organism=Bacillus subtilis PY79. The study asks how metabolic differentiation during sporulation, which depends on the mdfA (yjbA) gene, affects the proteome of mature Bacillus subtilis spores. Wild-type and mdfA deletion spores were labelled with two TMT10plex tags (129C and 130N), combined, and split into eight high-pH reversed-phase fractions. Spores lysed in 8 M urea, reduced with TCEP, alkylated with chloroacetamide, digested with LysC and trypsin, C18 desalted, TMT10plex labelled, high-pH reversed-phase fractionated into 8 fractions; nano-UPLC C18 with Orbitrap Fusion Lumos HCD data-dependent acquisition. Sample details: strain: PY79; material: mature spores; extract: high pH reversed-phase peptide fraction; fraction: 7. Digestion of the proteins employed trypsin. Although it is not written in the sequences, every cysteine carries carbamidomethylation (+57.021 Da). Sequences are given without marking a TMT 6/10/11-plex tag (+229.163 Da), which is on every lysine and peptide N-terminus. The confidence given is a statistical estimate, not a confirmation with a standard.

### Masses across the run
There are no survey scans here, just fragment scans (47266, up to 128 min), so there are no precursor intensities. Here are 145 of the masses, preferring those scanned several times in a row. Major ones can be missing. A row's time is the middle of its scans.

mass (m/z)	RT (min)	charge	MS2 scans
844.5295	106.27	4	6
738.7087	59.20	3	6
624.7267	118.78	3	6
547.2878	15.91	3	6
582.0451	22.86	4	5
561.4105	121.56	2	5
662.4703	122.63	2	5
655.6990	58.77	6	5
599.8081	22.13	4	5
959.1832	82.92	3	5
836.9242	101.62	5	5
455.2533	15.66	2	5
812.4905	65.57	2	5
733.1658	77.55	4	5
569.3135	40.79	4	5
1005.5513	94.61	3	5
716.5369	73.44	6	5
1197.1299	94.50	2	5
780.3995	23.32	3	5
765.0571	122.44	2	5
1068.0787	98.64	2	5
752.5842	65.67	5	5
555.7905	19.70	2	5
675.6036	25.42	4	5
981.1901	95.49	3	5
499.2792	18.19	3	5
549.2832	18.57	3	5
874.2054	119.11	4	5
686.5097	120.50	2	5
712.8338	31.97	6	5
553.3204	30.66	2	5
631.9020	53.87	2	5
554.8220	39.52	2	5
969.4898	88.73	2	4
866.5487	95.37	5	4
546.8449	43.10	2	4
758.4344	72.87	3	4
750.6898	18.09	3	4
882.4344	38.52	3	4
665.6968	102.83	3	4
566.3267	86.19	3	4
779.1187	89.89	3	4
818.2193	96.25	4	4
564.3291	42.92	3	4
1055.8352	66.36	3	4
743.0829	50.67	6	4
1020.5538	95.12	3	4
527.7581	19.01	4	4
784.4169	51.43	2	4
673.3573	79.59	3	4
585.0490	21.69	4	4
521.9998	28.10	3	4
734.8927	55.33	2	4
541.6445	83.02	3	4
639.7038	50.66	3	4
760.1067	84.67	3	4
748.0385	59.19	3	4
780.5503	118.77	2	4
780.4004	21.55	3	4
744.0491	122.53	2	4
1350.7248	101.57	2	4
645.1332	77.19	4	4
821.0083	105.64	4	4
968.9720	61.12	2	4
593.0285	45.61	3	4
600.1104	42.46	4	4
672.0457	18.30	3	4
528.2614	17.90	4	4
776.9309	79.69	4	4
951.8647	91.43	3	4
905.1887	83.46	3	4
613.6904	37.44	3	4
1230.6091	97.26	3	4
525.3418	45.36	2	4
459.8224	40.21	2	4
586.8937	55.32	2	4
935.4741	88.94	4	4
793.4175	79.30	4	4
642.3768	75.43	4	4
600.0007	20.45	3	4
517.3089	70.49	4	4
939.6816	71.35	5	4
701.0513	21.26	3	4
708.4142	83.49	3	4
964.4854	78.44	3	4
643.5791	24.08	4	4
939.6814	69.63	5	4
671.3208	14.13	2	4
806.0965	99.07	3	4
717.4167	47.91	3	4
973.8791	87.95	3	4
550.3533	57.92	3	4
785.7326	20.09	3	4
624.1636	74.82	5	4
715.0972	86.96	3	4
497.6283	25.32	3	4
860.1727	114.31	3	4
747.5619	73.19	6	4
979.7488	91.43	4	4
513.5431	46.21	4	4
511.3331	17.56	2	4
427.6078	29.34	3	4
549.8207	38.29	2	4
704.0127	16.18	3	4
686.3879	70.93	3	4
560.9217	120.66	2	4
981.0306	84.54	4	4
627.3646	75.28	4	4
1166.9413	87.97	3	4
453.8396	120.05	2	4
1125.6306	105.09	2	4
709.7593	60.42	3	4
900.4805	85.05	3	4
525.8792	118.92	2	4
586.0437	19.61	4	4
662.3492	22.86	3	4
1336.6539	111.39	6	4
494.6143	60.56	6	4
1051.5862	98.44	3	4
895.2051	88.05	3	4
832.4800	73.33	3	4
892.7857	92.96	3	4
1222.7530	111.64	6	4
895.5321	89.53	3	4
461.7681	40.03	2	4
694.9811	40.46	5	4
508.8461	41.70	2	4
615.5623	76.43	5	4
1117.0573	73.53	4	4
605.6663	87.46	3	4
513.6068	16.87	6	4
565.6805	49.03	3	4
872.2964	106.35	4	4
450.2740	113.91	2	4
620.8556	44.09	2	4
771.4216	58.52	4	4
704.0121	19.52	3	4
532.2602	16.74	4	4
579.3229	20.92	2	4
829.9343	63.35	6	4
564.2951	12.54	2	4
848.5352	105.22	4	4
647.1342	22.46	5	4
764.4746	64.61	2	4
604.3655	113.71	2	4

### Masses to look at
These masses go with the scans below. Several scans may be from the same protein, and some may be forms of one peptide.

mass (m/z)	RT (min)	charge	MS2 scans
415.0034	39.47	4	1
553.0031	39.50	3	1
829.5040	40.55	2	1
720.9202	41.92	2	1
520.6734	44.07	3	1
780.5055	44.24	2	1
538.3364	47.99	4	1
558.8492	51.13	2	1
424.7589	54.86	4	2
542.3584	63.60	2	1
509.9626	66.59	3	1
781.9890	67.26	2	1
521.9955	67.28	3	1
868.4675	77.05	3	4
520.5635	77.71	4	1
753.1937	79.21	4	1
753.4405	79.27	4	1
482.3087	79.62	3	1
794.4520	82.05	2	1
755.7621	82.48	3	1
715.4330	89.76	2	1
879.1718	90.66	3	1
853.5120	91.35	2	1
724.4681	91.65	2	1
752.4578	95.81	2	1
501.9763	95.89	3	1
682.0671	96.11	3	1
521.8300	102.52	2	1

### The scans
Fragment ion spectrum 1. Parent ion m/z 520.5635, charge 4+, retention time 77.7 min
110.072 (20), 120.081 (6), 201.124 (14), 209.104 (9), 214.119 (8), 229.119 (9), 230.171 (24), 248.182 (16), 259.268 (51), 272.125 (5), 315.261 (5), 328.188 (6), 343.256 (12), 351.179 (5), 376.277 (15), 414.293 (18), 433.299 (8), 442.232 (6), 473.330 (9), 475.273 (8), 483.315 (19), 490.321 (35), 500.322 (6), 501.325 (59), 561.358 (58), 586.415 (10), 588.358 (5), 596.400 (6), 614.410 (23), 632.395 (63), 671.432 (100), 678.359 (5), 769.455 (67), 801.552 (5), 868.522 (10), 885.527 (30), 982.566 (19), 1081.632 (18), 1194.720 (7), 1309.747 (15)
Interpretation: LASLGVDLVNVHAAGGK [99%]
Source protein: Orotidine 5'-phosphate decarboxylase (pyrF, P25971)
What each peak is:
110.072 20 imm H
120.081 6 unknown
201.124 14 internal-SL
209.104 9 internal-HA
214.119 8 internal-VN
229.119 9 internal-DL
230.171 24 cleaved tag
248.182 16 unknown
259.268 51 unknown
272.125 5 internal-GVD
315.261 5 a1
328.188 6 internal-VDL
343.256 12 b1
351.179 5 internal-NVH
376.277 15 y1
414.293 18 b2
433.299 8 y2
442.232 6 internal-DLVN
473.330 9 a3
475.273 8 unknown
483.315 19 b3-H2O
490.321 35 y3
500.322 6 unknown
501.325 59 b3
561.358 58 y4
586.415 10 a4
588.358 5 unknown
596.400 6 b4-H2O
614.410 23 b4
632.395 63 y5
671.432 100 b5
678.359 5 unknown
769.455 67 y6
801.552 5 unknown
868.522 10 y7
885.527 30 b7
982.566 19 y8
1081.632 18 y9
1194.720 7 y10
1309.747 15 y11

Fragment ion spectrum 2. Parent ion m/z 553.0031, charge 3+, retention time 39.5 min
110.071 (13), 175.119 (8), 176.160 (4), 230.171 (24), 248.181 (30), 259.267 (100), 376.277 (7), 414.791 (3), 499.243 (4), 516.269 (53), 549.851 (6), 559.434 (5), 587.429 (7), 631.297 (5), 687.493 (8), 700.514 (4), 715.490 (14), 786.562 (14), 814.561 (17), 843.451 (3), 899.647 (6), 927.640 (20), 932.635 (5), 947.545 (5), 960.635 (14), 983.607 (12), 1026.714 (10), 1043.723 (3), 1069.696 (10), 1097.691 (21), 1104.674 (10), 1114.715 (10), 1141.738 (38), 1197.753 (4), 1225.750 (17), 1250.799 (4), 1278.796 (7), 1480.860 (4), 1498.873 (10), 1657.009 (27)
Interpretation: KQVLVDHGFR [99%]
Source protein: UvrABC system protein B (uvrB, P37954)
What each peak is:
110.071 13 imm H
175.119 8 y1
176.160 4 unknown
230.171 24 cleaved tag
248.181 30 unknown
259.267 100 unknown
376.277 7 unknown
414.791 3 unknown
499.243 4 y4-NH3
516.269 53 y4
549.851 6 unknown
559.434 5 a1
587.429 7 b1
631.297 5 y5
687.493 8 a2
700.514 4 unknown
715.490 14 b2
786.562 14 a3
814.561 17 b3
843.451 3 y7
899.647 6 a4
927.640 20 b4
932.635 5 unknown
947.545 5 unknown
960.635 14 unknown
983.607 12 unknown
1026.714 10 b5
1043.723 3 unknown
1069.696 10 unknown
1097.691 21 unknown
1104.674 10 unknown
1114.715 10 unknown
1141.738 38 b6
1197.753 4 unknown
1225.750 17 unknown
1250.799 4 a7
1278.796 7 b7
1480.860 4 unknown
1498.873 10 unknown
1657.009 27 precursor

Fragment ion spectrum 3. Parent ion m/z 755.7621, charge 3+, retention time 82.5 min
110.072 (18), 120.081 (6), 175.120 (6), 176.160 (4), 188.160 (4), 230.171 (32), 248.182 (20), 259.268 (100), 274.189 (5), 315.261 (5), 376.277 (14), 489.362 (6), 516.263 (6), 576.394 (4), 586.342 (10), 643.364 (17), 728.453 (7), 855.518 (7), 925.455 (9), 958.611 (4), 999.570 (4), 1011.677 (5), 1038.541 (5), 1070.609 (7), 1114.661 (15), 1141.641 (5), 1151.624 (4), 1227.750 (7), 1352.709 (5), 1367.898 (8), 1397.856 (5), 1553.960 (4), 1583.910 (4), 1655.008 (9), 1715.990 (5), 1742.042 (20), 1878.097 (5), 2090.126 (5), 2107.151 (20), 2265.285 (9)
Interpretation: NGDKIQLIGFGNFEVR [99%]
Source protein: DNA-binding protein HU 1 (hbs, P08821)
What each peak is:
110.072 18 unknown
120.081 6 imm F
175.120 6 y1
176.160 4 unknown
188.160 4 unknown
230.171 32 cleaved tag
248.182 20 unknown
259.268 100 unknown
274.189 5 y2
315.261 5 unknown
376.277 14 unknown
489.362 6 unknown
516.263 6 b3
576.394 4 unknown
586.342 10 unknown
643.364 17 unknown
728.453 7 unknown
855.518 7 b4-H2O
925.455 9 y8
958.611 4 unknown
999.570 4 unknown
1011.677 5 unknown
1038.541 5 y9
1070.609 7 unknown
1114.661 15 b6
1141.641 5 unknown
1151.624 4 y10
1227.750 7 b7
1352.709 5 unknown
1367.898 8 unknown
1397.856 5 b9
1553.960 4 unknown
1583.910 4 unknown
1655.008 9 unknown
1715.990 5 b12
1742.042 20 unknown
1878.097 5 unknown
2090.126 5 unknown
2107.151 20 unknown
2265.285 9 precursor

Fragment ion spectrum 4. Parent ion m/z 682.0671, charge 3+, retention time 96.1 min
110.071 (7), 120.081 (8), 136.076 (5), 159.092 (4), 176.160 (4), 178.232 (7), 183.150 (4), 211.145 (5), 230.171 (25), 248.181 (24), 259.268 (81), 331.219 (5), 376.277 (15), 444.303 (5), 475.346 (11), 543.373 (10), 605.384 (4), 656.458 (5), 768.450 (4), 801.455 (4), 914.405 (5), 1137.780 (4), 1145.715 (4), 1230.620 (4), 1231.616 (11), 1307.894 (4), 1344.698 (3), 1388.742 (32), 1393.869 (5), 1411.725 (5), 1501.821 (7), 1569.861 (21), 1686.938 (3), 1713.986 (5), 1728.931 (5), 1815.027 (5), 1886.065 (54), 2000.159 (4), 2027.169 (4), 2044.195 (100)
Interpretation: TLVLPEEQPFEKR [55%]
Source protein: Indole-3-glycerol phosphate synthase (trpC, A3F3G7), if the peptide is right
What each peak is:
110.071 7 unknown
120.081 8 imm F
136.076 5 unknown
159.092 4 unknown
176.160 4 unknown
178.232 7 unknown
183.150 4 unknown
211.145 5 unknown
230.171 25 cleaved tag
248.181 24 unknown
259.268 81 unknown
331.219 5 b1
376.277 15 unknown
444.303 5 b2
475.346 11 unknown
543.373 10 b3
605.384 4 unknown
656.458 5 b4
768.450 4 unknown
801.455 4 unknown
914.405 5 unknown
1137.780 4 unknown
1145.715 4 unknown
1230.620 4 unknown
1231.616 11 unknown
1307.894 4 unknown
1344.698 3 unknown
1388.742 32 y9
1393.869 5 unknown
1411.725 5 unknown
1501.821 7 y10
1569.861 21 unknown
1686.938 3 unknown
1713.986 5 y12
1728.931 5 unknown
1815.027 5 unknown
1886.065 54 unknown
2000.159 4 unknown
2027.169 4 unknown
2044.195 100 precursor

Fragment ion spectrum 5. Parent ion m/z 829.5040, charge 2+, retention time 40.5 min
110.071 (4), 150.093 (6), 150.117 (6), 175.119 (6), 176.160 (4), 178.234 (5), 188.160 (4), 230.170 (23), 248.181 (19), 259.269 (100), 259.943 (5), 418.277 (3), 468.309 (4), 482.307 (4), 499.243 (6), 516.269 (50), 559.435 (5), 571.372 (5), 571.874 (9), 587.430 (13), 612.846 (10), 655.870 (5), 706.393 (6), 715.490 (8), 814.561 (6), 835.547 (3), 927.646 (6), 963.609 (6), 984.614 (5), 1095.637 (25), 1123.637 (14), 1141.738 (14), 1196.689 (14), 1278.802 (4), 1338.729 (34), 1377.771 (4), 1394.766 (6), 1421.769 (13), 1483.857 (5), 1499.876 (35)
Interpretation: KQVLVDHGFR at M+1 [99%]
Source protein: UvrABC system protein B (uvrB, P37954)
What each peak is:
110.071 4 imm H
150.093 6 unknown
150.117 6 unknown
175.119 6 y1
176.160 4 unknown
178.234 5 unknown
188.160 4 unknown
230.170 23 cleaved tag
248.181 19 unknown
259.269 100 unknown
259.943 5 unknown
418.277 3 unknown
468.309 4 unknown
482.307 4 unknown
499.243 6 y4-NH3
516.269 50 y4
559.435 5 a1
571.372 5 b6++
571.874 9 b6++ isotope
587.430 13 b1
612.846 10 unknown
655.870 5 unknown
706.393 6 unknown
715.490 8 b2
814.561 6 b3
835.547 3 unknown
927.646 6 b4
963.609 6 unknown
984.614 5 unknown
1095.637 25 unknown
1123.637 14 unknown
1141.738 14 b6
1196.689 14 unknown
1278.802 4 b7
1338.729 34 unknown
1377.771 4 unknown
1394.766 6 unknown
1421.769 13 unknown
1483.857 5 unknown
1499.876 35 unknown

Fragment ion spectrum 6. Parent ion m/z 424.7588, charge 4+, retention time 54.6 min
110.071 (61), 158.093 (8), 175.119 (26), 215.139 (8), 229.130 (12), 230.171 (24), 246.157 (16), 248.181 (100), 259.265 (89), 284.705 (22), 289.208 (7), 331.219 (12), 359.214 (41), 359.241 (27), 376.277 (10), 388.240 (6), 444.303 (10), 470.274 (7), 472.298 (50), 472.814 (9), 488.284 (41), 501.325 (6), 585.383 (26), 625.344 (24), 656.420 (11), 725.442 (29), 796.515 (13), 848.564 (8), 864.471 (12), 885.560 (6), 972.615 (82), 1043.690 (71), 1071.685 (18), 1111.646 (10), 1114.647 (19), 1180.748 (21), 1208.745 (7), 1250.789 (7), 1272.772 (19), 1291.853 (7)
Interpretation: EIKNMVM[Oxidation]K [60%]; EIKNM[Oxidation]VMK [30%]
Source protein: Uncharacterized protein (HIR78_11175, A0A6M3ZC99)
What each peak is (first sequence):
110.071 61 unknown
158.093 8 unknown
175.119 26 unknown
215.139 8 unknown
229.130 12 unknown
230.171 24 cleaved tag
246.157 16 unknown
248.181 100 unknown
259.265 89 unknown
284.705 22 unknown
289.208 7 unknown
331.219 12 a1
359.214 41 b1
359.241 27 unknown
376.277 10 y1
388.240 6 unknown
444.303 10 a2
470.274 7 unknown
472.298 50 b2
472.814 9 unknown
488.284 41 unknown
501.325 6 unknown
585.383 26 unknown
625.344 24 unknown
656.420 11 unknown
725.442 29 unknown
796.515 13 unknown
848.564 8 unknown
864.471 12 unknown
885.560 6 unknown
972.615 82 unknown
1043.690 71 unknown
1071.685 18 unknown
1111.646 10 unknown
1114.647 19 unknown
1180.748 21 unknown
1208.745 7 unknown
1250.789 7 unknown
1272.772 19 unknown
1291.853 7 unknown

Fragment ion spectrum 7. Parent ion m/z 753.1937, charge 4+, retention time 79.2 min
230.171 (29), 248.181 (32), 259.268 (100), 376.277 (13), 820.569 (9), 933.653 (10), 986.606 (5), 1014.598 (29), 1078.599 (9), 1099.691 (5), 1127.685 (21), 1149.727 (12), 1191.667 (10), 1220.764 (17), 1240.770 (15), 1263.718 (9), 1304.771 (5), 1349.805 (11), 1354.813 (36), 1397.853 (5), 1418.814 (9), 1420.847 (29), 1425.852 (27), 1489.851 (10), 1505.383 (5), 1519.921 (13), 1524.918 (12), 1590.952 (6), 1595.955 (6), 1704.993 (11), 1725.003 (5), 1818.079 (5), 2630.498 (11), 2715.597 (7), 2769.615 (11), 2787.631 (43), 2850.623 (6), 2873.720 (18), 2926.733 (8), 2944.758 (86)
Interpretation: M[Oxidation]NKTELINAVAEASELSKK at M+1 [99%]
Source protein: DNA-binding protein HU 1 (hbs, P08821)
What each peak is:
230.171 29 cleaved tag
248.181 32 unknown
259.268 100 unknown
376.277 13 y1
820.569 9 y3
933.653 10 y4
986.606 5 unknown
1014.598 29 b5-CH4SO
1078.599 9 b5
1099.691 5 unknown
1127.685 21 b6-CH4SO
1149.727 12 y6
1191.667 10 unknown
1220.764 17 y7
1240.770 15 b7-CH4SO
1263.718 9 unknown
1304.771 5 b7
1349.805 11 y8
1354.813 36 b8-CH4SO
1397.853 5 unknown
1418.814 9 b8
1420.847 29 y9
1425.852 27 b9-CH4SO
1489.851 10 b9
1505.383 5 unknown
1519.921 13 y10
1524.918 12 b10-CH4SO
1590.952 6 y11
1595.955 6 b11-CH4SO
1704.993 11 y12
1725.003 5 b12-CH4SO
1818.079 5 y13
2630.498 11 unknown
2715.597 7 unknown
2769.615 11 unknown
2787.631 43 unknown
2850.623 6 unknown
2873.720 18 unknown
2926.733 8 unknown
2944.758 86 unknown

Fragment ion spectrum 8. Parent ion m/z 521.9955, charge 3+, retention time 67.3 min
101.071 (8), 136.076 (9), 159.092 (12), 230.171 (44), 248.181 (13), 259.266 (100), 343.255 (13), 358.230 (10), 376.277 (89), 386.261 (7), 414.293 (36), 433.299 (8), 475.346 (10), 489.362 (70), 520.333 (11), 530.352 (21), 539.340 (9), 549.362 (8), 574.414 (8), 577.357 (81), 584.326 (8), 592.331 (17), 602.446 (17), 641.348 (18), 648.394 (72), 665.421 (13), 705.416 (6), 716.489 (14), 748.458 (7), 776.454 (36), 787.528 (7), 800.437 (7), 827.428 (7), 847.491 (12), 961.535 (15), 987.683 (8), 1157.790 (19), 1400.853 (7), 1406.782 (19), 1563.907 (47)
Interpretation: IAYAQANLLK at M+1 [99%]
Source protein: Uncharacterized protein YtxK (ytxK, P37876)
What each peak is:
101.071 8 imm Q
136.076 9 imm Y
159.092 12 unknown
230.171 44 cleaved tag
248.181 13 unknown
259.266 100 unknown
343.255 13 b1
358.230 10 unknown
376.277 89 y1
386.261 7 unknown
414.293 36 b2
433.299 8 unknown
475.346 10 unknown
489.362 70 y2
520.333 11 unknown
530.352 21 unknown
539.340 9 unknown
549.362 8 a3
574.414 8 unknown
577.357 81 b3
584.326 8 unknown
592.331 17 unknown
602.446 17 y3
641.348 18 unknown
648.394 72 b4
665.421 13 unknown
705.416 6 unknown
716.489 14 y4
748.458 7 a5
776.454 36 b5
787.528 7 y5
800.437 7 unknown
827.428 7 unknown
847.491 12 b6
961.535 15 b7
987.683 8 unknown
1157.790 19 unknown
1400.853 7 unknown
1406.782 19 unknown
1563.907 47 unknown

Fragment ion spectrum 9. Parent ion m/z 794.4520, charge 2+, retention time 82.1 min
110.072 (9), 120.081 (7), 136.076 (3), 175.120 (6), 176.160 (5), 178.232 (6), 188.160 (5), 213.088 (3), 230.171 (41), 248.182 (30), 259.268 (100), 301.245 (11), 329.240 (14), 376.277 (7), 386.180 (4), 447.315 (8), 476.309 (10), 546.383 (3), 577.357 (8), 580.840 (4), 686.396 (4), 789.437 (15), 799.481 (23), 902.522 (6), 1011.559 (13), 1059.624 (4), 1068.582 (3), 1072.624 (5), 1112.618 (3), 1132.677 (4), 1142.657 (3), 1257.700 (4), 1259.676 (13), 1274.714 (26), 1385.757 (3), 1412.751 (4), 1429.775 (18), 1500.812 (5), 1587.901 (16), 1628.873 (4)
Interpretation: VFTPDILGINNR [90%]
Source protein: Indole-3-glycerol phosphate synthase (trpC, A3F3G7)
What each peak is:
110.072 9 unknown
120.081 7 imm F
136.076 3 unknown
175.120 6 y1
176.160 5 unknown
178.232 6 unknown
188.160 5 unknown
213.088 3 unknown
230.171 41 cleaved tag
248.182 30 unknown
259.268 100 unknown
301.245 11 a1
329.240 14 b1
376.277 7 unknown
386.180 4 y3-NH3
447.315 8 unknown
476.309 10 b2
546.383 3 unknown
577.357 8 b3
580.840 4 unknown
686.396 4 y6
789.437 15 b5
799.481 23 y7
902.522 6 b6
1011.559 13 y9
1059.624 4 unknown
1068.582 3 unknown
1072.624 5 b8
1112.618 3 y10
1132.677 4 unknown
1142.657 3 unknown
1257.700 4 unknown
1259.676 13 y11
1274.714 26 unknown
1385.757 3 unknown
1412.751 4 unknown
1429.775 18 unknown
1500.812 5 unknown
1587.901 16 precursor
1628.873 4 unknown

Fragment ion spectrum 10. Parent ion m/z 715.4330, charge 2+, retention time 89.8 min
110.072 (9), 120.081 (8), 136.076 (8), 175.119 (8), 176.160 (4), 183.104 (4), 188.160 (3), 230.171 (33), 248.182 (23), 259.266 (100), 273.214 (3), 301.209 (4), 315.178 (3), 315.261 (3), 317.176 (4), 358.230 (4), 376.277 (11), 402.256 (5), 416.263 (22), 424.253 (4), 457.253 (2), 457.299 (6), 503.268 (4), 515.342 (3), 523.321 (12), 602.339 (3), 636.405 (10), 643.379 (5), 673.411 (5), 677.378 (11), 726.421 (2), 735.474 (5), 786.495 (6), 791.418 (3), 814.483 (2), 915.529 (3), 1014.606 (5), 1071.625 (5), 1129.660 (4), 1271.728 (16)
Interpretation: ATITGLLDGLAR [99%]
Source protein: HTH-type transcriptional repressor YetL (yetL, O31541)
What each peak is:
110.072 9 unknown
120.081 8 unknown
136.076 8 unknown
175.119 8 y1
176.160 4 unknown
183.104 4 unknown
188.160 3 unknown
230.171 33 cleaved tag
248.182 23 unknown
259.266 100 unknown
273.214 3 a1
301.209 4 b1
315.178 3 unknown
315.261 3 unknown
317.176 4 unknown
358.230 4 unknown
376.277 11 unknown
402.256 5 b2
416.263 22 y4
424.253 4 unknown
457.253 2 unknown
457.299 6 unknown
503.268 4 unknown
515.342 3 b3
523.321 12 unknown
602.339 3 unknown
636.405 10 unknown
643.379 5 unknown
673.411 5 b5
677.378 11 unknown
726.421 2 unknown
735.474 5 unknown
786.495 6 b6
791.418 3 unknown
814.483 2 y8
915.529 3 y9
1014.606 5 b8
1071.625 5 b9
1129.660 4 y11
1271.728 16 unknown

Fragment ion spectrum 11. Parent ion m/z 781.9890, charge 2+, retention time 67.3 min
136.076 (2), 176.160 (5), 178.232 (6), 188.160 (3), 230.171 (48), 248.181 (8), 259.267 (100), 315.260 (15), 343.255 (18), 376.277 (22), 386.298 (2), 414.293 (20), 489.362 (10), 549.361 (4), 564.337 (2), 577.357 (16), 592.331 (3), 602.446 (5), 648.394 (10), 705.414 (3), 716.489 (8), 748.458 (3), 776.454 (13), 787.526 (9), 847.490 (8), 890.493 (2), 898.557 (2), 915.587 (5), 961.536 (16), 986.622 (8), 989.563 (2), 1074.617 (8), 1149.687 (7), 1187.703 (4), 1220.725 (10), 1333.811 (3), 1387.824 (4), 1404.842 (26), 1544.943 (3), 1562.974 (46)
Interpretation: IAYAQANLLK [99%]
Source protein: Uncharacterized protein YtxK (ytxK, P37876)
What each peak is:
136.076 2 imm Y
176.160 5 unknown
178.232 6 unknown
188.160 3 unknown
230.171 48 cleaved tag
248.181 8 unknown
259.267 100 unknown
315.260 15 a1
343.255 18 b1
376.277 22 y1
386.298 2 a2
414.293 20 b2
489.362 10 y2
549.361 4 a3
564.337 2 unknown
577.357 16 b3
592.331 3 unknown
602.446 5 y3
648.394 10 b4
705.414 3 unknown
716.489 8 y4
748.458 3 a5
776.454 13 b5
787.526 9 y5
847.490 8 b6
890.493 2 unknown
898.557 2 y6-NH3
915.587 5 y6
961.536 16 b7
986.622 8 y7
989.563 2 unknown
1074.617 8 b8
1149.687 7 y8
1187.703 4 b9
1220.725 10 y9
1333.811 3 unknown
1387.824 4 unknown
1404.842 26 unknown
1544.943 3 unknown
1562.974 46 precursor

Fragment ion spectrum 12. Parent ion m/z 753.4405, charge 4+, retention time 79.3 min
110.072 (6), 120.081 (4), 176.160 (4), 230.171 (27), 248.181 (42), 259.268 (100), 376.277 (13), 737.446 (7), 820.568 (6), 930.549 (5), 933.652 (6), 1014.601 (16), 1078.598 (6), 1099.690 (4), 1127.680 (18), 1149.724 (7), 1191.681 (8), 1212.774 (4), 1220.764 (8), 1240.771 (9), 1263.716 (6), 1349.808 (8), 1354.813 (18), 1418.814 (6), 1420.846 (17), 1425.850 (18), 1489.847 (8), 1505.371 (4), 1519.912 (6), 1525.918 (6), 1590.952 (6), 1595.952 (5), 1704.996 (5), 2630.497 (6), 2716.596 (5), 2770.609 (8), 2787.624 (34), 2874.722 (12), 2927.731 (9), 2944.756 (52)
Interpretation: M[Oxidation]NKTELINAVAEASELSKK at M+2 [99%]
Source protein: DNA-binding protein HU 1 (hbs, P08821)
What each peak is:
110.072 6 unknown
120.081 4 unknown
176.160 4 unknown
230.171 27 cleaved tag
248.181 42 unknown
259.268 100 unknown
376.277 13 y1
737.446 7 unknown
820.568 6 y3
930.549 5 unknown
933.652 6 y4
1014.601 16 b5-CH4SO
1078.598 6 b5
1099.690 4 unknown
1127.680 18 b6-CH4SO
1149.724 7 y6
1191.681 8 b6
1212.774 4 unknown
1220.764 8 y7
1240.771 9 b7-CH4SO
1263.716 6 unknown
1349.808 8 y8
1354.813 18 b8-CH4SO
1418.814 6 b8
1420.846 17 y9
1425.850 18 b9-CH4SO
1489.847 8 b9
1505.371 4 unknown
1519.912 6 y10
1525.918 6 unknown
1590.952 6 y11
1595.952 5 b11-CH4SO
1704.996 5 y12
2630.497 6 unknown
2716.596 5 unknown
2770.609 8 unknown
2787.624 34 unknown
2874.722 12 unknown
2927.731 9 unknown
2944.756 52 unknown

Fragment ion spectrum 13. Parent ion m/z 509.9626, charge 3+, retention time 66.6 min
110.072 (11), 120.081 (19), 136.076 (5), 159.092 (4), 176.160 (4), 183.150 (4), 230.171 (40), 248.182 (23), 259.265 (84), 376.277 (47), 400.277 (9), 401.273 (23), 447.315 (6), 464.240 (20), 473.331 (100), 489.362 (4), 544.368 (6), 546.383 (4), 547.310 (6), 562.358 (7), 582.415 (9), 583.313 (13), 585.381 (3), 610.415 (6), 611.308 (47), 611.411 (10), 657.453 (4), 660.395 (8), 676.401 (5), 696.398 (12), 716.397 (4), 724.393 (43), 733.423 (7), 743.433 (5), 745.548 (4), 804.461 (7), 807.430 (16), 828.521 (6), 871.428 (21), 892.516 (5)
Interpretation: SM[Oxidation]FLM[Oxidation]LAPK [99%]
Source protein: Translation initiation factor IF-3 (infC, P55872)
What each peak is:
110.072 11 unknown
120.081 19 imm F
136.076 5 unknown
159.092 4 unknown
176.160 4 unknown
183.150 4 unknown
230.171 40 cleaved tag
248.182 23 unknown
259.265 84 unknown
376.277 47 y1
400.277 9 unknown
401.273 23 unknown
447.315 6 unknown
464.240 20 b2
473.331 100 y2
489.362 4 unknown
544.368 6 y3
546.383 4 unknown
547.310 6 b3-CH4SO
562.358 7 unknown
582.415 9 unknown
583.313 13 a3
585.381 3 unknown
610.415 6 unknown
611.308 47 b3
611.411 10 unknown
657.453 4 y4
660.395 8 b4-CH4SO
676.401 5 unknown
696.398 12 a4
716.397 4 unknown
724.393 43 b4
733.423 7 unknown
743.433 5 unknown
745.548 4 unknown
804.461 7 unknown
807.430 16 b5-CH4SO
828.521 6 unknown
871.428 21 b5
892.516 5 unknown

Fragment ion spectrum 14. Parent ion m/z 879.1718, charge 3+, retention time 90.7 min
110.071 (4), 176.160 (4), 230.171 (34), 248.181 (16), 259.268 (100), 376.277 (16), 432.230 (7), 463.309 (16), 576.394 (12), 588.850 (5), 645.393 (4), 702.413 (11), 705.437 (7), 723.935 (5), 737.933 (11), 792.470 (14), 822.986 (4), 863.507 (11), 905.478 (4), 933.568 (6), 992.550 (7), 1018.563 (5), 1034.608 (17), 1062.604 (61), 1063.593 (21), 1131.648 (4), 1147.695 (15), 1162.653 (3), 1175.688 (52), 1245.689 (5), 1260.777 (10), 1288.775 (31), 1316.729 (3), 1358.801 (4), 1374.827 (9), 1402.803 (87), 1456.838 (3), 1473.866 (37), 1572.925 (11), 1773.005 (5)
Interpretation: MNKTELINAVAEASELSK [99%]
Source protein: DNA-binding protein HU 1 (hbs, P08821)
What each peak is:
110.071 4 unknown
176.160 4 unknown
230.171 34 cleaved tag
248.181 16 unknown
259.268 100 unknown
376.277 16 y1
432.230 7 unknown
463.309 16 y2
576.394 12 y3
588.850 5 unknown
645.393 4 unknown
702.413 11 unknown
705.437 7 y4
723.935 5 unknown
737.933 11 unknown
792.470 14 y5
822.986 4 unknown
863.507 11 y6
905.478 4 unknown
933.568 6 b4
992.550 7 y7
1018.563 5 unknown
1034.608 17 a5
1062.604 61 b5
1063.593 21 y8
1131.648 4 unknown
1147.695 15 a6
1162.653 3 y9
1175.688 52 b6
1245.689 5 unknown
1260.777 10 a7
1288.775 31 b7
1316.729 3 unknown
1358.801 4 unknown
1374.827 9 unknown
1402.803 87 unknown
1456.838 3 b9-NH3
1473.866 37 b9
1572.925 11 b10
1773.005 5 b12

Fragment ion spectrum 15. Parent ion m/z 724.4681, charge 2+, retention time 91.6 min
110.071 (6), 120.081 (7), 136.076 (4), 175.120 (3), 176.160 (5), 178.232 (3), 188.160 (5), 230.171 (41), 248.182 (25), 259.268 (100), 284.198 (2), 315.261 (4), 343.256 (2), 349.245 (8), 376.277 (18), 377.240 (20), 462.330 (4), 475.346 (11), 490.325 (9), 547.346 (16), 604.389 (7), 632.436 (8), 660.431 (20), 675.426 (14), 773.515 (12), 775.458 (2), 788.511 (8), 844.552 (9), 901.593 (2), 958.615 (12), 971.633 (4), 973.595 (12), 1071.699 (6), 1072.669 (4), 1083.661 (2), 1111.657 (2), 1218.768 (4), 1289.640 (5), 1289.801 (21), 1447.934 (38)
Interpretation: FIGLIAEVK [99%]
Source protein: Indole-3-glycerol phosphate synthase (trpC, A3F3G7)
What each peak is:
110.071 6 unknown
120.081 7 imm F
136.076 4 unknown
175.120 3 unknown
176.160 5 unknown
178.232 3 unknown
188.160 5 unknown
230.171 41 cleaved tag
248.182 25 unknown
259.268 100 unknown
284.198 2 internal-IGL
315.261 4 unknown
343.256 2 unknown
349.245 8 a1
376.277 18 y1
377.240 20 b1
462.330 4 a2
475.346 11 y2
490.325 9 b2
547.346 16 b3
604.389 7 y3
632.436 8 a4
660.431 20 b4
675.426 14 y4
773.515 12 b5
775.458 2 unknown
788.511 8 y5
844.552 9 b6
901.593 2 y6
958.615 12 y7
971.633 4 unknown
973.595 12 b7
1071.699 6 y8
1072.669 4 b8
1083.661 2 unknown
1111.657 2 unknown
1218.768 4 unknown
1289.640 5 unknown
1289.801 21 unknown
1447.934 38 precursor

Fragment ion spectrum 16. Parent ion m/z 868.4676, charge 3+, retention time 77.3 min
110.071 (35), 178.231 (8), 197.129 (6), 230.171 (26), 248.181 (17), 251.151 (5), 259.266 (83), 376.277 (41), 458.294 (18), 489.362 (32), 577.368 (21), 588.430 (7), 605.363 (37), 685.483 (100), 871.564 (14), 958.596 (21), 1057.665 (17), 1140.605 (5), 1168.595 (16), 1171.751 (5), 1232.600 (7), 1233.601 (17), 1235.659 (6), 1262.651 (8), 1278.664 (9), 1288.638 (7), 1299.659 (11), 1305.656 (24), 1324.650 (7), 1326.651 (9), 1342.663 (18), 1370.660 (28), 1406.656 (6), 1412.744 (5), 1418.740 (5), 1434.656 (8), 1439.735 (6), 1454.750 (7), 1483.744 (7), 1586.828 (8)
Interpretation: none found

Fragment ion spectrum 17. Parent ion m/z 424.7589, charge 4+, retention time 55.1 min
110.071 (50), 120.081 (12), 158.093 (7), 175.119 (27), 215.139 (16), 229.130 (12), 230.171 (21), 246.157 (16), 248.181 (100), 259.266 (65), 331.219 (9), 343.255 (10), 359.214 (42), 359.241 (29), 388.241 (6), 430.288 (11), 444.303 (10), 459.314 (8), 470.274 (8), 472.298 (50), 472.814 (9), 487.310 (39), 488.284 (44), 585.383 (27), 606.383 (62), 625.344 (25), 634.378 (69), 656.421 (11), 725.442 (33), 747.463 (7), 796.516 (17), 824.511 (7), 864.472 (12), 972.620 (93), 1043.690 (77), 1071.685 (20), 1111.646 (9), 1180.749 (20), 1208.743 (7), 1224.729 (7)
Interpretation: EIKNM[Oxidation]VMK [85%]; EIKNMVM[Oxidation]K [5%]
Source protein: Uncharacterized protein (HIR78_11175, A0A6M3ZC99)
What each peak is (first sequence):
110.071 50 unknown
120.081 12 unknown
158.093 7 unknown
175.119 27 unknown
215.139 16 unknown
229.130 12 unknown
230.171 21 cleaved tag
246.157 16 unknown
248.181 100 unknown
259.266 65 unknown
331.219 9 a1
343.255 10 unknown
359.214 42 b1
359.241 29 unknown
388.241 6 unknown
430.288 11 unknown
444.303 10 a2
459.314 8 unknown
470.274 8 unknown
472.298 50 b2
472.814 9 unknown
487.310 39 unknown
488.284 44 unknown
585.383 27 unknown
606.383 62 y3
625.344 25 unknown
634.378 69 unknown
656.421 11 unknown
725.442 33 unknown
747.463 7 unknown
796.516 17 unknown
824.511 7 unknown
864.472 12 unknown
972.620 93 unknown
1043.690 77 unknown
1071.685 20 unknown
1111.646 9 unknown
1180.749 20 unknown
1208.743 7 unknown
1224.729 7 y6

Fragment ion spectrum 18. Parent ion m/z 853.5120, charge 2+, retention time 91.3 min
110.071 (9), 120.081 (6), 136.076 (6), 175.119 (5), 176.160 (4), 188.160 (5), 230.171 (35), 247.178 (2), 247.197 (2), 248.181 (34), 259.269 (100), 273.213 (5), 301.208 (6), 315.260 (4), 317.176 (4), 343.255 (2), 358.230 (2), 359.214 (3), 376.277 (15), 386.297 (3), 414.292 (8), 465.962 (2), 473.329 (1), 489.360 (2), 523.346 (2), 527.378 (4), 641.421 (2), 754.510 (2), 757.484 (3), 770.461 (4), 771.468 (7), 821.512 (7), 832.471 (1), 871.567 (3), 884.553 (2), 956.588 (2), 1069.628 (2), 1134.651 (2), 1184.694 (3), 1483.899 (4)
Interpretation: none found

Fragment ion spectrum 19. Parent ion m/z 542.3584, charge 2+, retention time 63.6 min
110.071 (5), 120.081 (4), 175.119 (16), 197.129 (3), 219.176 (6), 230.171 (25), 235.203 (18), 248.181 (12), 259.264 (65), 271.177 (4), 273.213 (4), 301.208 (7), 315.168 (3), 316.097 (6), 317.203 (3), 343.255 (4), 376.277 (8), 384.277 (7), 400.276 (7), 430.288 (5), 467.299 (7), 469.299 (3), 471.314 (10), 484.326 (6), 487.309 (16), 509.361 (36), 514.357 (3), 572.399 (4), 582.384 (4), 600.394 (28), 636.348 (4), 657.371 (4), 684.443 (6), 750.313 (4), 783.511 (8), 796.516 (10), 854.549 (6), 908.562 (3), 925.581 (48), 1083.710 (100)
Interpretation: AVSIPVLR [99%]
Source protein: Indole-3-glycerol phosphate synthase (trpC, A3F3G7)
What each peak is:
110.071 5 unknown
120.081 4 unknown
175.119 16 y1
197.129 3 unknown
219.176 6 unknown
230.171 25 cleaved tag
235.203 18 unknown
248.181 12 unknown
259.264 65 unknown
271.177 4 y2-NH3
273.213 4 a1
301.208 7 b1
315.168 3 unknown
316.097 6 unknown
317.203 3 unknown
343.255 4 unknown
376.277 8 unknown
384.277 7 unknown
400.276 7 b2
430.288 5 unknown
467.299 7 y4-NH3
469.299 3 b3-H2O
471.314 10 unknown
484.326 6 y4
487.309 16 b3
509.361 36 unknown
514.357 3 unknown
572.399 4 a4
582.384 4 b4-H2O
600.394 28 b4
636.348 4 unknown
657.371 4 unknown
684.443 6 y6
750.313 4 unknown
783.511 8 y7
796.516 10 b6
854.549 6 unknown
908.562 3 unknown
925.581 48 unknown
1083.710 100 precursor

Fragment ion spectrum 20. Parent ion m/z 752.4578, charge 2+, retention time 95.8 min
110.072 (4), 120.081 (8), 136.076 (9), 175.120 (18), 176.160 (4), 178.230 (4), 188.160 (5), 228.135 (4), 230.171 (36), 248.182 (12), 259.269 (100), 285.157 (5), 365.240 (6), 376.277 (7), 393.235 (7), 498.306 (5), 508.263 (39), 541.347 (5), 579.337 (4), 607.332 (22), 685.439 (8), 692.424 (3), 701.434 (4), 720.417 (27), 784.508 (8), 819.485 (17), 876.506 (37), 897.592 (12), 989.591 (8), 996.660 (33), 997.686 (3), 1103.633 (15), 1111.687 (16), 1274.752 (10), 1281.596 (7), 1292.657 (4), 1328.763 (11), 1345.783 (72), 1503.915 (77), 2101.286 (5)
Interpretation: YDVLVGINLLR [99%]
Source protein: UvrABC system protein B (uvrB, P37954)
What each peak is:
110.072 4 unknown
120.081 8 unknown
136.076 9 imm Y
175.120 18 y1
176.160 4 unknown
178.230 4 unknown
188.160 5 unknown
228.135 4 internal-IN
230.171 36 cleaved tag
248.182 12 unknown
259.269 100 unknown
285.157 5 internal-GIN
365.240 6 a1
376.277 7 unknown
393.235 7 b1
498.306 5 y4-NH3
508.263 39 b2
541.347 5 unknown
579.337 4 a3
607.332 22 b3
685.439 8 y6
692.424 3 a4
701.434 4 unknown
720.417 27 b4
784.508 8 y7
819.485 17 b5
876.506 37 b6
897.592 12 y8
989.591 8 b7
996.660 33 y9
997.686 3 unknown
1103.633 15 b8
1111.687 16 y10
1274.752 10 unknown
1281.596 7 unknown
1292.657 4 unknown
1328.763 11 unknown
1345.783 72 unknown
1503.915 77 precursor
2101.286 5 unknown

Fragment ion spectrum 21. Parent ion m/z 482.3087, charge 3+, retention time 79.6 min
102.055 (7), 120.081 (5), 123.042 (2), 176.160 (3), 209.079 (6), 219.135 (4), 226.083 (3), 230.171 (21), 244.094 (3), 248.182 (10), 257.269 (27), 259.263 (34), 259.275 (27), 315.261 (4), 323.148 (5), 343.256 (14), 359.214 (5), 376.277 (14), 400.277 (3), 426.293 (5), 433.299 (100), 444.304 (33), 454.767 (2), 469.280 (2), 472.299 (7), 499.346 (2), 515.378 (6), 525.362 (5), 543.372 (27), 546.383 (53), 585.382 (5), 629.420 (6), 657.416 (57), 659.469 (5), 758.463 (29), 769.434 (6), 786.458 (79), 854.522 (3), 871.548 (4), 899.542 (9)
Interpretation: LTVNELLGK [99%]
Source protein: UPF0702 transmembrane protein YkjA (ykjA, P49853)
What each peak is:
102.055 7 imm E
120.081 5 unknown
123.042 2 unknown
176.160 3 unknown
209.079 6 unknown
219.135 4 unknown
226.083 3 internal-NE-H2O
230.171 21 cleaved tag
244.094 3 internal-NE
248.182 10 unknown
257.269 27 unknown
259.263 34 unknown
259.275 27 unknown
315.261 4 a1
323.148 5 unknown
343.256 14 b1
359.214 5 unknown
376.277 14 y1
400.277 3 unknown
426.293 5 b2-H2O
433.299 100 y2
444.304 33 b2
454.767 2 unknown
469.280 2 unknown
472.299 7 unknown
499.346 2 unknown
515.378 6 a3
525.362 5 b3-H2O
543.372 27 b3
546.383 53 y3
585.382 5 unknown
629.420 6 a4
657.416 57 b4
659.469 5 y4
758.463 29 a5
769.434 6 b5-NH3
786.458 79 b5
854.522 3 unknown
871.548 4 a6
899.542 9 b6

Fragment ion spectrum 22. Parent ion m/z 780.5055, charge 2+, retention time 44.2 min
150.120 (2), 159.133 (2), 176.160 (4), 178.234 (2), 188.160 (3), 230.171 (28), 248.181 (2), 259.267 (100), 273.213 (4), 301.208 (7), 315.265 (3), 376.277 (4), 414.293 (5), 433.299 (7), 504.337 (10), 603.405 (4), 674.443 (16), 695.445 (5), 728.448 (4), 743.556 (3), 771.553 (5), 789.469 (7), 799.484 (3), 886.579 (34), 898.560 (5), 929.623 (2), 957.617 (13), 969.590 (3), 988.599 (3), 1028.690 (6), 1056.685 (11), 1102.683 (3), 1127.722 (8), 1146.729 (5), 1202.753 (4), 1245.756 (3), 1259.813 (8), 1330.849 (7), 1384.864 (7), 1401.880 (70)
Interpretation: ALKDAVAGK [99%]
Source protein: DNA-binding protein HU 1 (hbs, P08821)
What each peak is:
150.120 2 unknown
159.133 2 unknown
176.160 4 unknown
178.234 2 unknown
188.160 3 unknown
230.171 28 cleaved tag
248.181 2 unknown
259.267 100 unknown
273.213 4 a1
301.208 7 b1
315.265 3 unknown
376.277 4 y1
414.293 5 b2
433.299 7 y2
504.337 10 y3
603.405 4 y4
674.443 16 y5
695.445 5 unknown
728.448 4 unknown
743.556 3 a3
771.553 5 b3
789.469 7 y6
799.484 3 unknown
886.579 34 b4
898.560 5 unknown
929.623 2 a5
957.617 13 b5
969.590 3 unknown
988.599 3 unknown
1028.690 6 a6
1056.685 11 b6
1102.683 3 unknown
1127.722 8 b7
1146.729 5 y7
1202.753 4 unknown
1245.756 3 unknown
1259.813 8 y8
1330.849 7 unknown
1384.864 7 unknown
1401.880 70 unknown

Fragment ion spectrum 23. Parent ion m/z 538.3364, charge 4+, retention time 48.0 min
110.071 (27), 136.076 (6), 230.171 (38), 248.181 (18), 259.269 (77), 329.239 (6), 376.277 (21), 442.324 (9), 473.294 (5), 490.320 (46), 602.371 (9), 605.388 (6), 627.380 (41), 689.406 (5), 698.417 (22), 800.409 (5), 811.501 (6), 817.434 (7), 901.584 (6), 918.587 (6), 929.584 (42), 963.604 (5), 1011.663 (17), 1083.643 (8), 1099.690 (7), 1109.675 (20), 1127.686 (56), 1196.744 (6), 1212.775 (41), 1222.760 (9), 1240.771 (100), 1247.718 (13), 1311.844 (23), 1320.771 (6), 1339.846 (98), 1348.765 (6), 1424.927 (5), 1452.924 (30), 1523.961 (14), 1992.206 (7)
Interpretation: EVNKPTLVIAHNK [98%]
Source protein: UvrABC system protein B (uvrB, P37954)
What each peak is:
110.071 27 imm H
136.076 6 unknown
230.171 38 cleaved tag
248.181 18 unknown
259.269 77 unknown
329.239 6 unknown
376.277 21 y1
442.324 9 unknown
473.294 5 y2-NH3
490.320 46 y2
602.371 9 y9-H2O++
605.388 6 unknown
627.380 41 y3
689.406 5 unknown
698.417 22 y4
800.409 5 unknown
811.501 6 y5
817.434 7 unknown
901.584 6 a4
918.587 6 unknown
929.584 42 b4
963.604 5 unknown
1011.663 17 unknown
1083.643 8 unknown
1099.690 7 a6
1109.675 20 b6-H2O
1127.686 56 b6
1196.744 6 unknown
1212.775 41 a7
1222.760 9 b7-H2O
1240.771 100 b7
1247.718 13 unknown
1311.844 23 a8
1320.771 6 unknown
1339.846 98 b8
1348.765 6 unknown
1424.927 5 a9
1452.924 30 b9
1523.961 14 b10
1992.206 7 unknown

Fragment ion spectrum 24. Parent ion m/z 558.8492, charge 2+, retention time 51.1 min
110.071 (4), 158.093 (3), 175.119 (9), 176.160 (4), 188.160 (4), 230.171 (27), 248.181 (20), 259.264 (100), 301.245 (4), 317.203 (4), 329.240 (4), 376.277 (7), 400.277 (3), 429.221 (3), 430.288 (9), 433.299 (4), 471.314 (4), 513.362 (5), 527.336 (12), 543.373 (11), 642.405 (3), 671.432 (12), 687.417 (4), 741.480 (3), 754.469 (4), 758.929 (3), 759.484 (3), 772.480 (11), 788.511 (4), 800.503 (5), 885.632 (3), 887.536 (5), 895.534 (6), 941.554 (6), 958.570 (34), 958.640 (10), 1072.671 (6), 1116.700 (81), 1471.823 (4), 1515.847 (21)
Interpretation: SLIQTIGR [99%]
Source protein: UvrABC system protein B (uvrB, P37954)
What each peak is:
110.071 4 unknown
158.093 3 y1-NH3
175.119 9 y1
176.160 4 unknown
188.160 4 unknown
230.171 27 cleaved tag
248.181 20 unknown
259.264 100 unknown
301.245 4 unknown
317.203 4 b1
329.240 4 unknown
376.277 7 unknown
400.277 3 unknown
429.221 3 unknown
430.288 9 b2
433.299 4 unknown
471.314 4 unknown
513.362 5 unknown
527.336 12 unknown
543.373 11 b3
642.405 3 unknown
671.432 12 b4
687.417 4 y6
741.480 3 unknown
754.469 4 b5-H2O
758.929 3 unknown
759.484 3 unknown
772.480 11 b5
788.511 4 unknown
800.503 5 y7
885.632 3 unknown
887.536 5 unknown
895.534 6 unknown
941.554 6 unknown
958.570 34 unknown
958.640 10 unknown
1072.671 6 unknown
1116.700 81 precursor
1471.823 4 unknown
1515.847 21 unknown

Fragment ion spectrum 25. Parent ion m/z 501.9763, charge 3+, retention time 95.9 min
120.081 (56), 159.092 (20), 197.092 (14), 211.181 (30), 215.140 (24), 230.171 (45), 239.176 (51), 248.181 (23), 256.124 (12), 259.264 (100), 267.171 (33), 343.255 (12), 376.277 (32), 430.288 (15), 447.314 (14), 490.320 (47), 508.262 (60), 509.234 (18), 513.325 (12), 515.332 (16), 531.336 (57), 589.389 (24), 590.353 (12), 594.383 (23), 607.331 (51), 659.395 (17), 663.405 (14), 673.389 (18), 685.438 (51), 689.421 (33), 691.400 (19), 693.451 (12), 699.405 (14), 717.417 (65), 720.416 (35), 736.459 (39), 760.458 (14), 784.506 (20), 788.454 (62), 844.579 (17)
Same neutral mass as scan 20, at another charge and at about the same time. The peaks in common include that scan's b2, b3, b4, y6 and y7.
Interpretation: YDVLVGINLLR [98%]
Source protein: UvrABC system protein B (uvrB, P37954)
What each peak is:
120.081 56 unknown
159.092 20 unknown
197.092 14 unknown
211.181 30 unknown
215.140 24 unknown
230.171 45 cleaved tag
239.176 51 unknown
248.181 23 unknown
256.124 12 unknown
259.264 100 unknown
267.171 33 unknown
343.255 12 unknown
376.277 32 unknown
430.288 15 unknown
447.314 14 unknown
490.320 47 y9-NH3++
508.262 60 b2
509.234 18 unknown
513.325 12 unknown
515.332 16 y4
531.336 57 unknown
589.389 24 unknown
590.353 12 unknown
594.383 23 unknown
607.331 51 b3
659.395 17 unknown
663.405 14 unknown
673.389 18 unknown
685.438 51 y6
689.421 33 unknown
691.400 19 unknown
693.451 12 unknown
699.405 14 unknown
717.417 65 unknown
720.416 35 b4
736.459 39 unknown
760.458 14 unknown
784.506 20 y7
788.454 62 unknown
844.579 17 unknown

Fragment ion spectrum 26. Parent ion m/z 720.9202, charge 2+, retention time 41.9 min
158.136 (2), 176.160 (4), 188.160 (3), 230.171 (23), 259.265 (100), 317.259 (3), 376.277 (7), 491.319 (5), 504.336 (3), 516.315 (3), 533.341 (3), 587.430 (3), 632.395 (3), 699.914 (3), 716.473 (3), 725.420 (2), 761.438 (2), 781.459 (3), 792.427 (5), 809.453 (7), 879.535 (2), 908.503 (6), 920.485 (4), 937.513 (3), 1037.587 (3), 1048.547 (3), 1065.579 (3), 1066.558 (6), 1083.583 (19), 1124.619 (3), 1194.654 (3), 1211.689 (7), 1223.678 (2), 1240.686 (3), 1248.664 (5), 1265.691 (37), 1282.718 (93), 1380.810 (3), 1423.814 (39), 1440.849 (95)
Interpretation: FRFEQQK [90%]
Source protein: Translation initiation factor IF-3 (infC, P55872)
What each peak is:
158.136 2 unknown
176.160 4 unknown
188.160 3 unknown
230.171 23 cleaved tag
259.265 100 unknown
317.259 3 unknown
376.277 7 y1
491.319 5 unknown
504.336 3 y2
516.315 3 b2-NH3
533.341 3 b2
587.430 3 unknown
632.395 3 y3
699.914 3 unknown
716.473 3 unknown
725.420 2 unknown
761.438 2 y4
781.459 3 a4
792.427 5 b4-NH3
809.453 7 b4
879.535 2 unknown
908.503 6 y5
920.485 4 b5-NH3
937.513 3 b5
1037.587 3 unknown
1048.547 3 b6-NH3
1065.579 3 b6
1066.558 6 unknown
1083.583 19 unknown
1124.619 3 unknown
1194.654 3 unknown
1211.689 7 unknown
1223.678 2 unknown
1240.686 3 unknown
1248.664 5 unknown
1265.691 37 unknown
1282.718 93 unknown
1380.810 3 unknown
1423.814 39 unknown
1440.849 95 precursor

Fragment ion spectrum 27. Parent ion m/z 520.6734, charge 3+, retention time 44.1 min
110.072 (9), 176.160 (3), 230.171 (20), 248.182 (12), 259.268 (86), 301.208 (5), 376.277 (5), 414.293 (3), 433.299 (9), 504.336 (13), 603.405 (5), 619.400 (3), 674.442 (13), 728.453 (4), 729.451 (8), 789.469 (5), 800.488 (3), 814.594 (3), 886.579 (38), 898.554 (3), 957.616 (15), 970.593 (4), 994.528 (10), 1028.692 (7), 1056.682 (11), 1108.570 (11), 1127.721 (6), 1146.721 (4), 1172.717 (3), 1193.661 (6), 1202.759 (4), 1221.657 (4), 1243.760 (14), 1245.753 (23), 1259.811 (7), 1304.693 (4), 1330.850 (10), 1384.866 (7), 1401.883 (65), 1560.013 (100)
The same neutral mass as scan 22, in a different charge state and at about the same time. The peaks in common include scan 22's y1, y2, y3, y4, y5, y6, y7 and y8.
Interpretation: ALKDAVAGK [99%]
Source protein: DNA-binding protein HU 1 (hbs, P08821)
What each peak is:
110.072 9 unknown
176.160 3 unknown
230.171 20 cleaved tag
248.182 12 unknown
259.268 86 unknown
301.208 5 b1
376.277 5 y1
414.293 3 b2
433.299 9 y2
504.336 13 y3
603.405 5 y4
619.400 3 unknown
674.442 13 y5
728.453 4 unknown
729.451 8 unknown
789.469 5 y6
800.488 3 unknown
814.594 3 unknown
886.579 38 b4
898.554 3 unknown
957.616 15 b5
970.593 4 unknown
994.528 10 unknown
1028.692 7 a6
1056.682 11 b6
1108.570 11 unknown
1127.721 6 b7
1146.721 4 y7
1172.717 3 unknown
1193.661 6 unknown
1202.759 4 unknown
1221.657 4 unknown
1243.760 14 unknown
1245.753 23 unknown
1259.811 7 y8
1304.693 4 unknown
1330.850 10 unknown
1384.866 7 unknown
1401.883 65 unknown
1560.013 100 precursor

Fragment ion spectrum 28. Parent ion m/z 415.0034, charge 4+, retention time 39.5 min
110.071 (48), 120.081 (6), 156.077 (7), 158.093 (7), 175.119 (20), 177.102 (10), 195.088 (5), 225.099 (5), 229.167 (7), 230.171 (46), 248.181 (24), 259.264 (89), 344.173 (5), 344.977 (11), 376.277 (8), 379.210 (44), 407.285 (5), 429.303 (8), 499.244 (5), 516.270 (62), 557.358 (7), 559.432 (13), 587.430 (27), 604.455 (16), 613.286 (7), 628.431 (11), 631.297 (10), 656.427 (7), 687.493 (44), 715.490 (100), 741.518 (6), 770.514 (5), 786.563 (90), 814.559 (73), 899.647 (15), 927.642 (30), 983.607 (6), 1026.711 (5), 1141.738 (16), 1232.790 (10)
Same neutral mass as scan 2, in a different charge state and at about the same time. Recurring here: that scan's b2, b3, b4, b5, b6, y1, y4 and y5.
Interpretation: KQVLVDHGFR [99%]
Source protein: UvrABC system protein B (uvrB, P37954)
What each peak is:
110.071 48 imm H
120.081 6 imm F
156.077 7 unknown
158.093 7 y1-NH3
175.119 20 y1
177.102 10 unknown
195.088 5 internal-HG
225.099 5 unknown
229.167 7 unknown
230.171 46 cleaved tag
248.181 24 unknown
259.264 89 unknown
344.173 5 unknown
344.977 11 unknown
376.277 8 unknown
379.210 44 y3
407.285 5 unknown
429.303 8 unknown
499.244 5 y4-NH3
516.270 62 y4
557.358 7 unknown
559.432 13 a1
587.430 27 b1
604.455 16 unknown
613.286 7 y5-H2O
628.431 11 unknown
631.297 10 y5
656.427 7 unknown
687.493 44 a2
715.490 100 b2
741.518 6 unknown
770.514 5 unknown
786.563 90 a3
814.559 73 b3
899.647 15 a4
927.642 30 b4
983.607 6 unknown
1026.711 5 b5
1141.738 16 b6
1232.790 10 unknown

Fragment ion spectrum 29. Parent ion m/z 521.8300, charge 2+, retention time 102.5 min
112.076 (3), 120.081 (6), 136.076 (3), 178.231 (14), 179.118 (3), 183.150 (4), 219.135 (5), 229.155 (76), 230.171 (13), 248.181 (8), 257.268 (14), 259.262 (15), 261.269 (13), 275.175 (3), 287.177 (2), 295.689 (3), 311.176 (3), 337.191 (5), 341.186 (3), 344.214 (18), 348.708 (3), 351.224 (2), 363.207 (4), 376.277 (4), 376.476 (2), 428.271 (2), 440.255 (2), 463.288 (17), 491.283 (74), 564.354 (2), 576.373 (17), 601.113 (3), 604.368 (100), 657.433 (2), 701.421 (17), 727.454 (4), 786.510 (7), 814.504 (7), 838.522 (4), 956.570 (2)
Interpretation: NFIPIPL [90%]
Source protein: UPF0702 transmembrane protein YkjA (ykjA, P49853)
What each peak is:
112.076 3 unknown
120.081 6 imm F
136.076 3 unknown
178.231 14 unknown
179.118 3 unknown
183.150 4 unknown
219.135 5 unknown
229.155 76 y2
230.171 13 cleaved tag
248.181 8 unknown
257.268 14 unknown
259.262 15 unknown
261.269 13 unknown
275.175 3 unknown
287.177 2 unknown
295.689 3 unknown
311.176 3 unknown
337.191 5 unknown
341.186 3 unknown
344.214 18 b1
348.708 3 unknown
351.224 2 unknown
363.207 4 unknown
376.277 4 unknown
376.476 2 unknown
428.271 2 unknown
440.255 2 unknown
463.288 17 a2
491.283 74 b2
564.354 2 unknown
576.373 17 a3
601.113 3 unknown
604.368 100 b3
657.433 2 unknown
701.421 17 b4
727.454 4 unknown
786.510 7 a5
814.504 7 b5
838.522 4 unknown
956.570 2 unknown

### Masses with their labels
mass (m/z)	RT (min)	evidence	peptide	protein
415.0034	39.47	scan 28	KQVLVDHGFR	uvrB
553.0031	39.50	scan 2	KQVLVDHGFR	uvrB
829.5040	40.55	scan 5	KQVLVDHGFR at M+1	uvrB
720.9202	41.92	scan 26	FRFEQQK	infC
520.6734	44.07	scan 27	ALKDAVAGK	hbs
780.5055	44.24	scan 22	ALKDAVAGK	hbs
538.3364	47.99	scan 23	EVNKPTLVIAHNK	uvrB
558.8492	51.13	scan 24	SLIQTIGR	uvrB
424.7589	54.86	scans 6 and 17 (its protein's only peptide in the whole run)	EIKNM[Oxidation]VMK (site uncertain)	Uncharacterized protein (A0A6M3ZC99) (rests on one peptide)
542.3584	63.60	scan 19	AVSIPVLR	trpC
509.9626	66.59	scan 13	SM[Oxidation]FLM[Oxidation]LAPK	infC
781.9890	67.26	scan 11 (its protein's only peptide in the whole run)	IAYAQANLLK	ytxK (rests on one peptide)
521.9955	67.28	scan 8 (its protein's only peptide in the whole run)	IAYAQANLLK at M+1	ytxK (rests on one peptide)
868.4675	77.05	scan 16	unknown	-
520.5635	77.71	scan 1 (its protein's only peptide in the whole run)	LASLGVDLVNVHAAGGK	pyrF (rests on one peptide)
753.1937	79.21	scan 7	M[Oxidation]NKTELINAVAEASELSKK at M+1	hbs
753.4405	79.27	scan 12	M[Oxidation]NKTELINAVAEASELSKK at M+2	hbs
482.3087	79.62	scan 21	LTVNELLGK	ykjA
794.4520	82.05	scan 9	VFTPDILGINNR	trpC
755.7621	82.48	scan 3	NGDKIQLIGFGNFEVR	hbs
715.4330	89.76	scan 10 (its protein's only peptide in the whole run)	ATITGLLDGLAR	yetL (rests on one peptide)
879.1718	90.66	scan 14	MNKTELINAVAEASELSK	hbs
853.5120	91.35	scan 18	unknown	-
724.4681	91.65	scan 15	FIGLIAEVK	trpC
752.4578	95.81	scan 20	YDVLVGINLLR	uvrB
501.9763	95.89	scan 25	YDVLVGINLLR	uvrB
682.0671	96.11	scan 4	TLVLPEEQPFEKR (uncertain)	trpC, if the peptide is right
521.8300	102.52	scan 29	NFIPIPL	ykjA

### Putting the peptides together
- Scans 2, 5, 20, 23, 24, 25 and 28: 4 peptides of UvrABC system protein B (uvrB, P37954). These scans cover residues 55-67, 358-367, 496-506 and 533-540 of its 661 residues.
- Scans 3, 7, 12, 14, 22 and 27: 4 peptides of DNA-binding protein HU 1 (hbs, P08821). These scans cover residues 1-19, 38-53 and 84-92 of its 92 residues.
- Scans 9, 15 and 19: 3 peptides of Indole-3-glycerol phosphate synthase (trpC, A3F3G7). These scans cover residues 39-47, 99-106 and 169-180 of its 250 residues. Scan 4 may belong here too.
- Scans 13 and 26: 2 peptides of Translation initiation factor IF-3 (infC, P55872). These scans cover residues 66-72 and 161-169 of its 173 residues.
- Scans 21 and 29: 2 peptides of UPF0702 transmembrane protein YkjA (ykjA, P49853). These scans cover residues 111-119 and 165-171 of its 243 residues.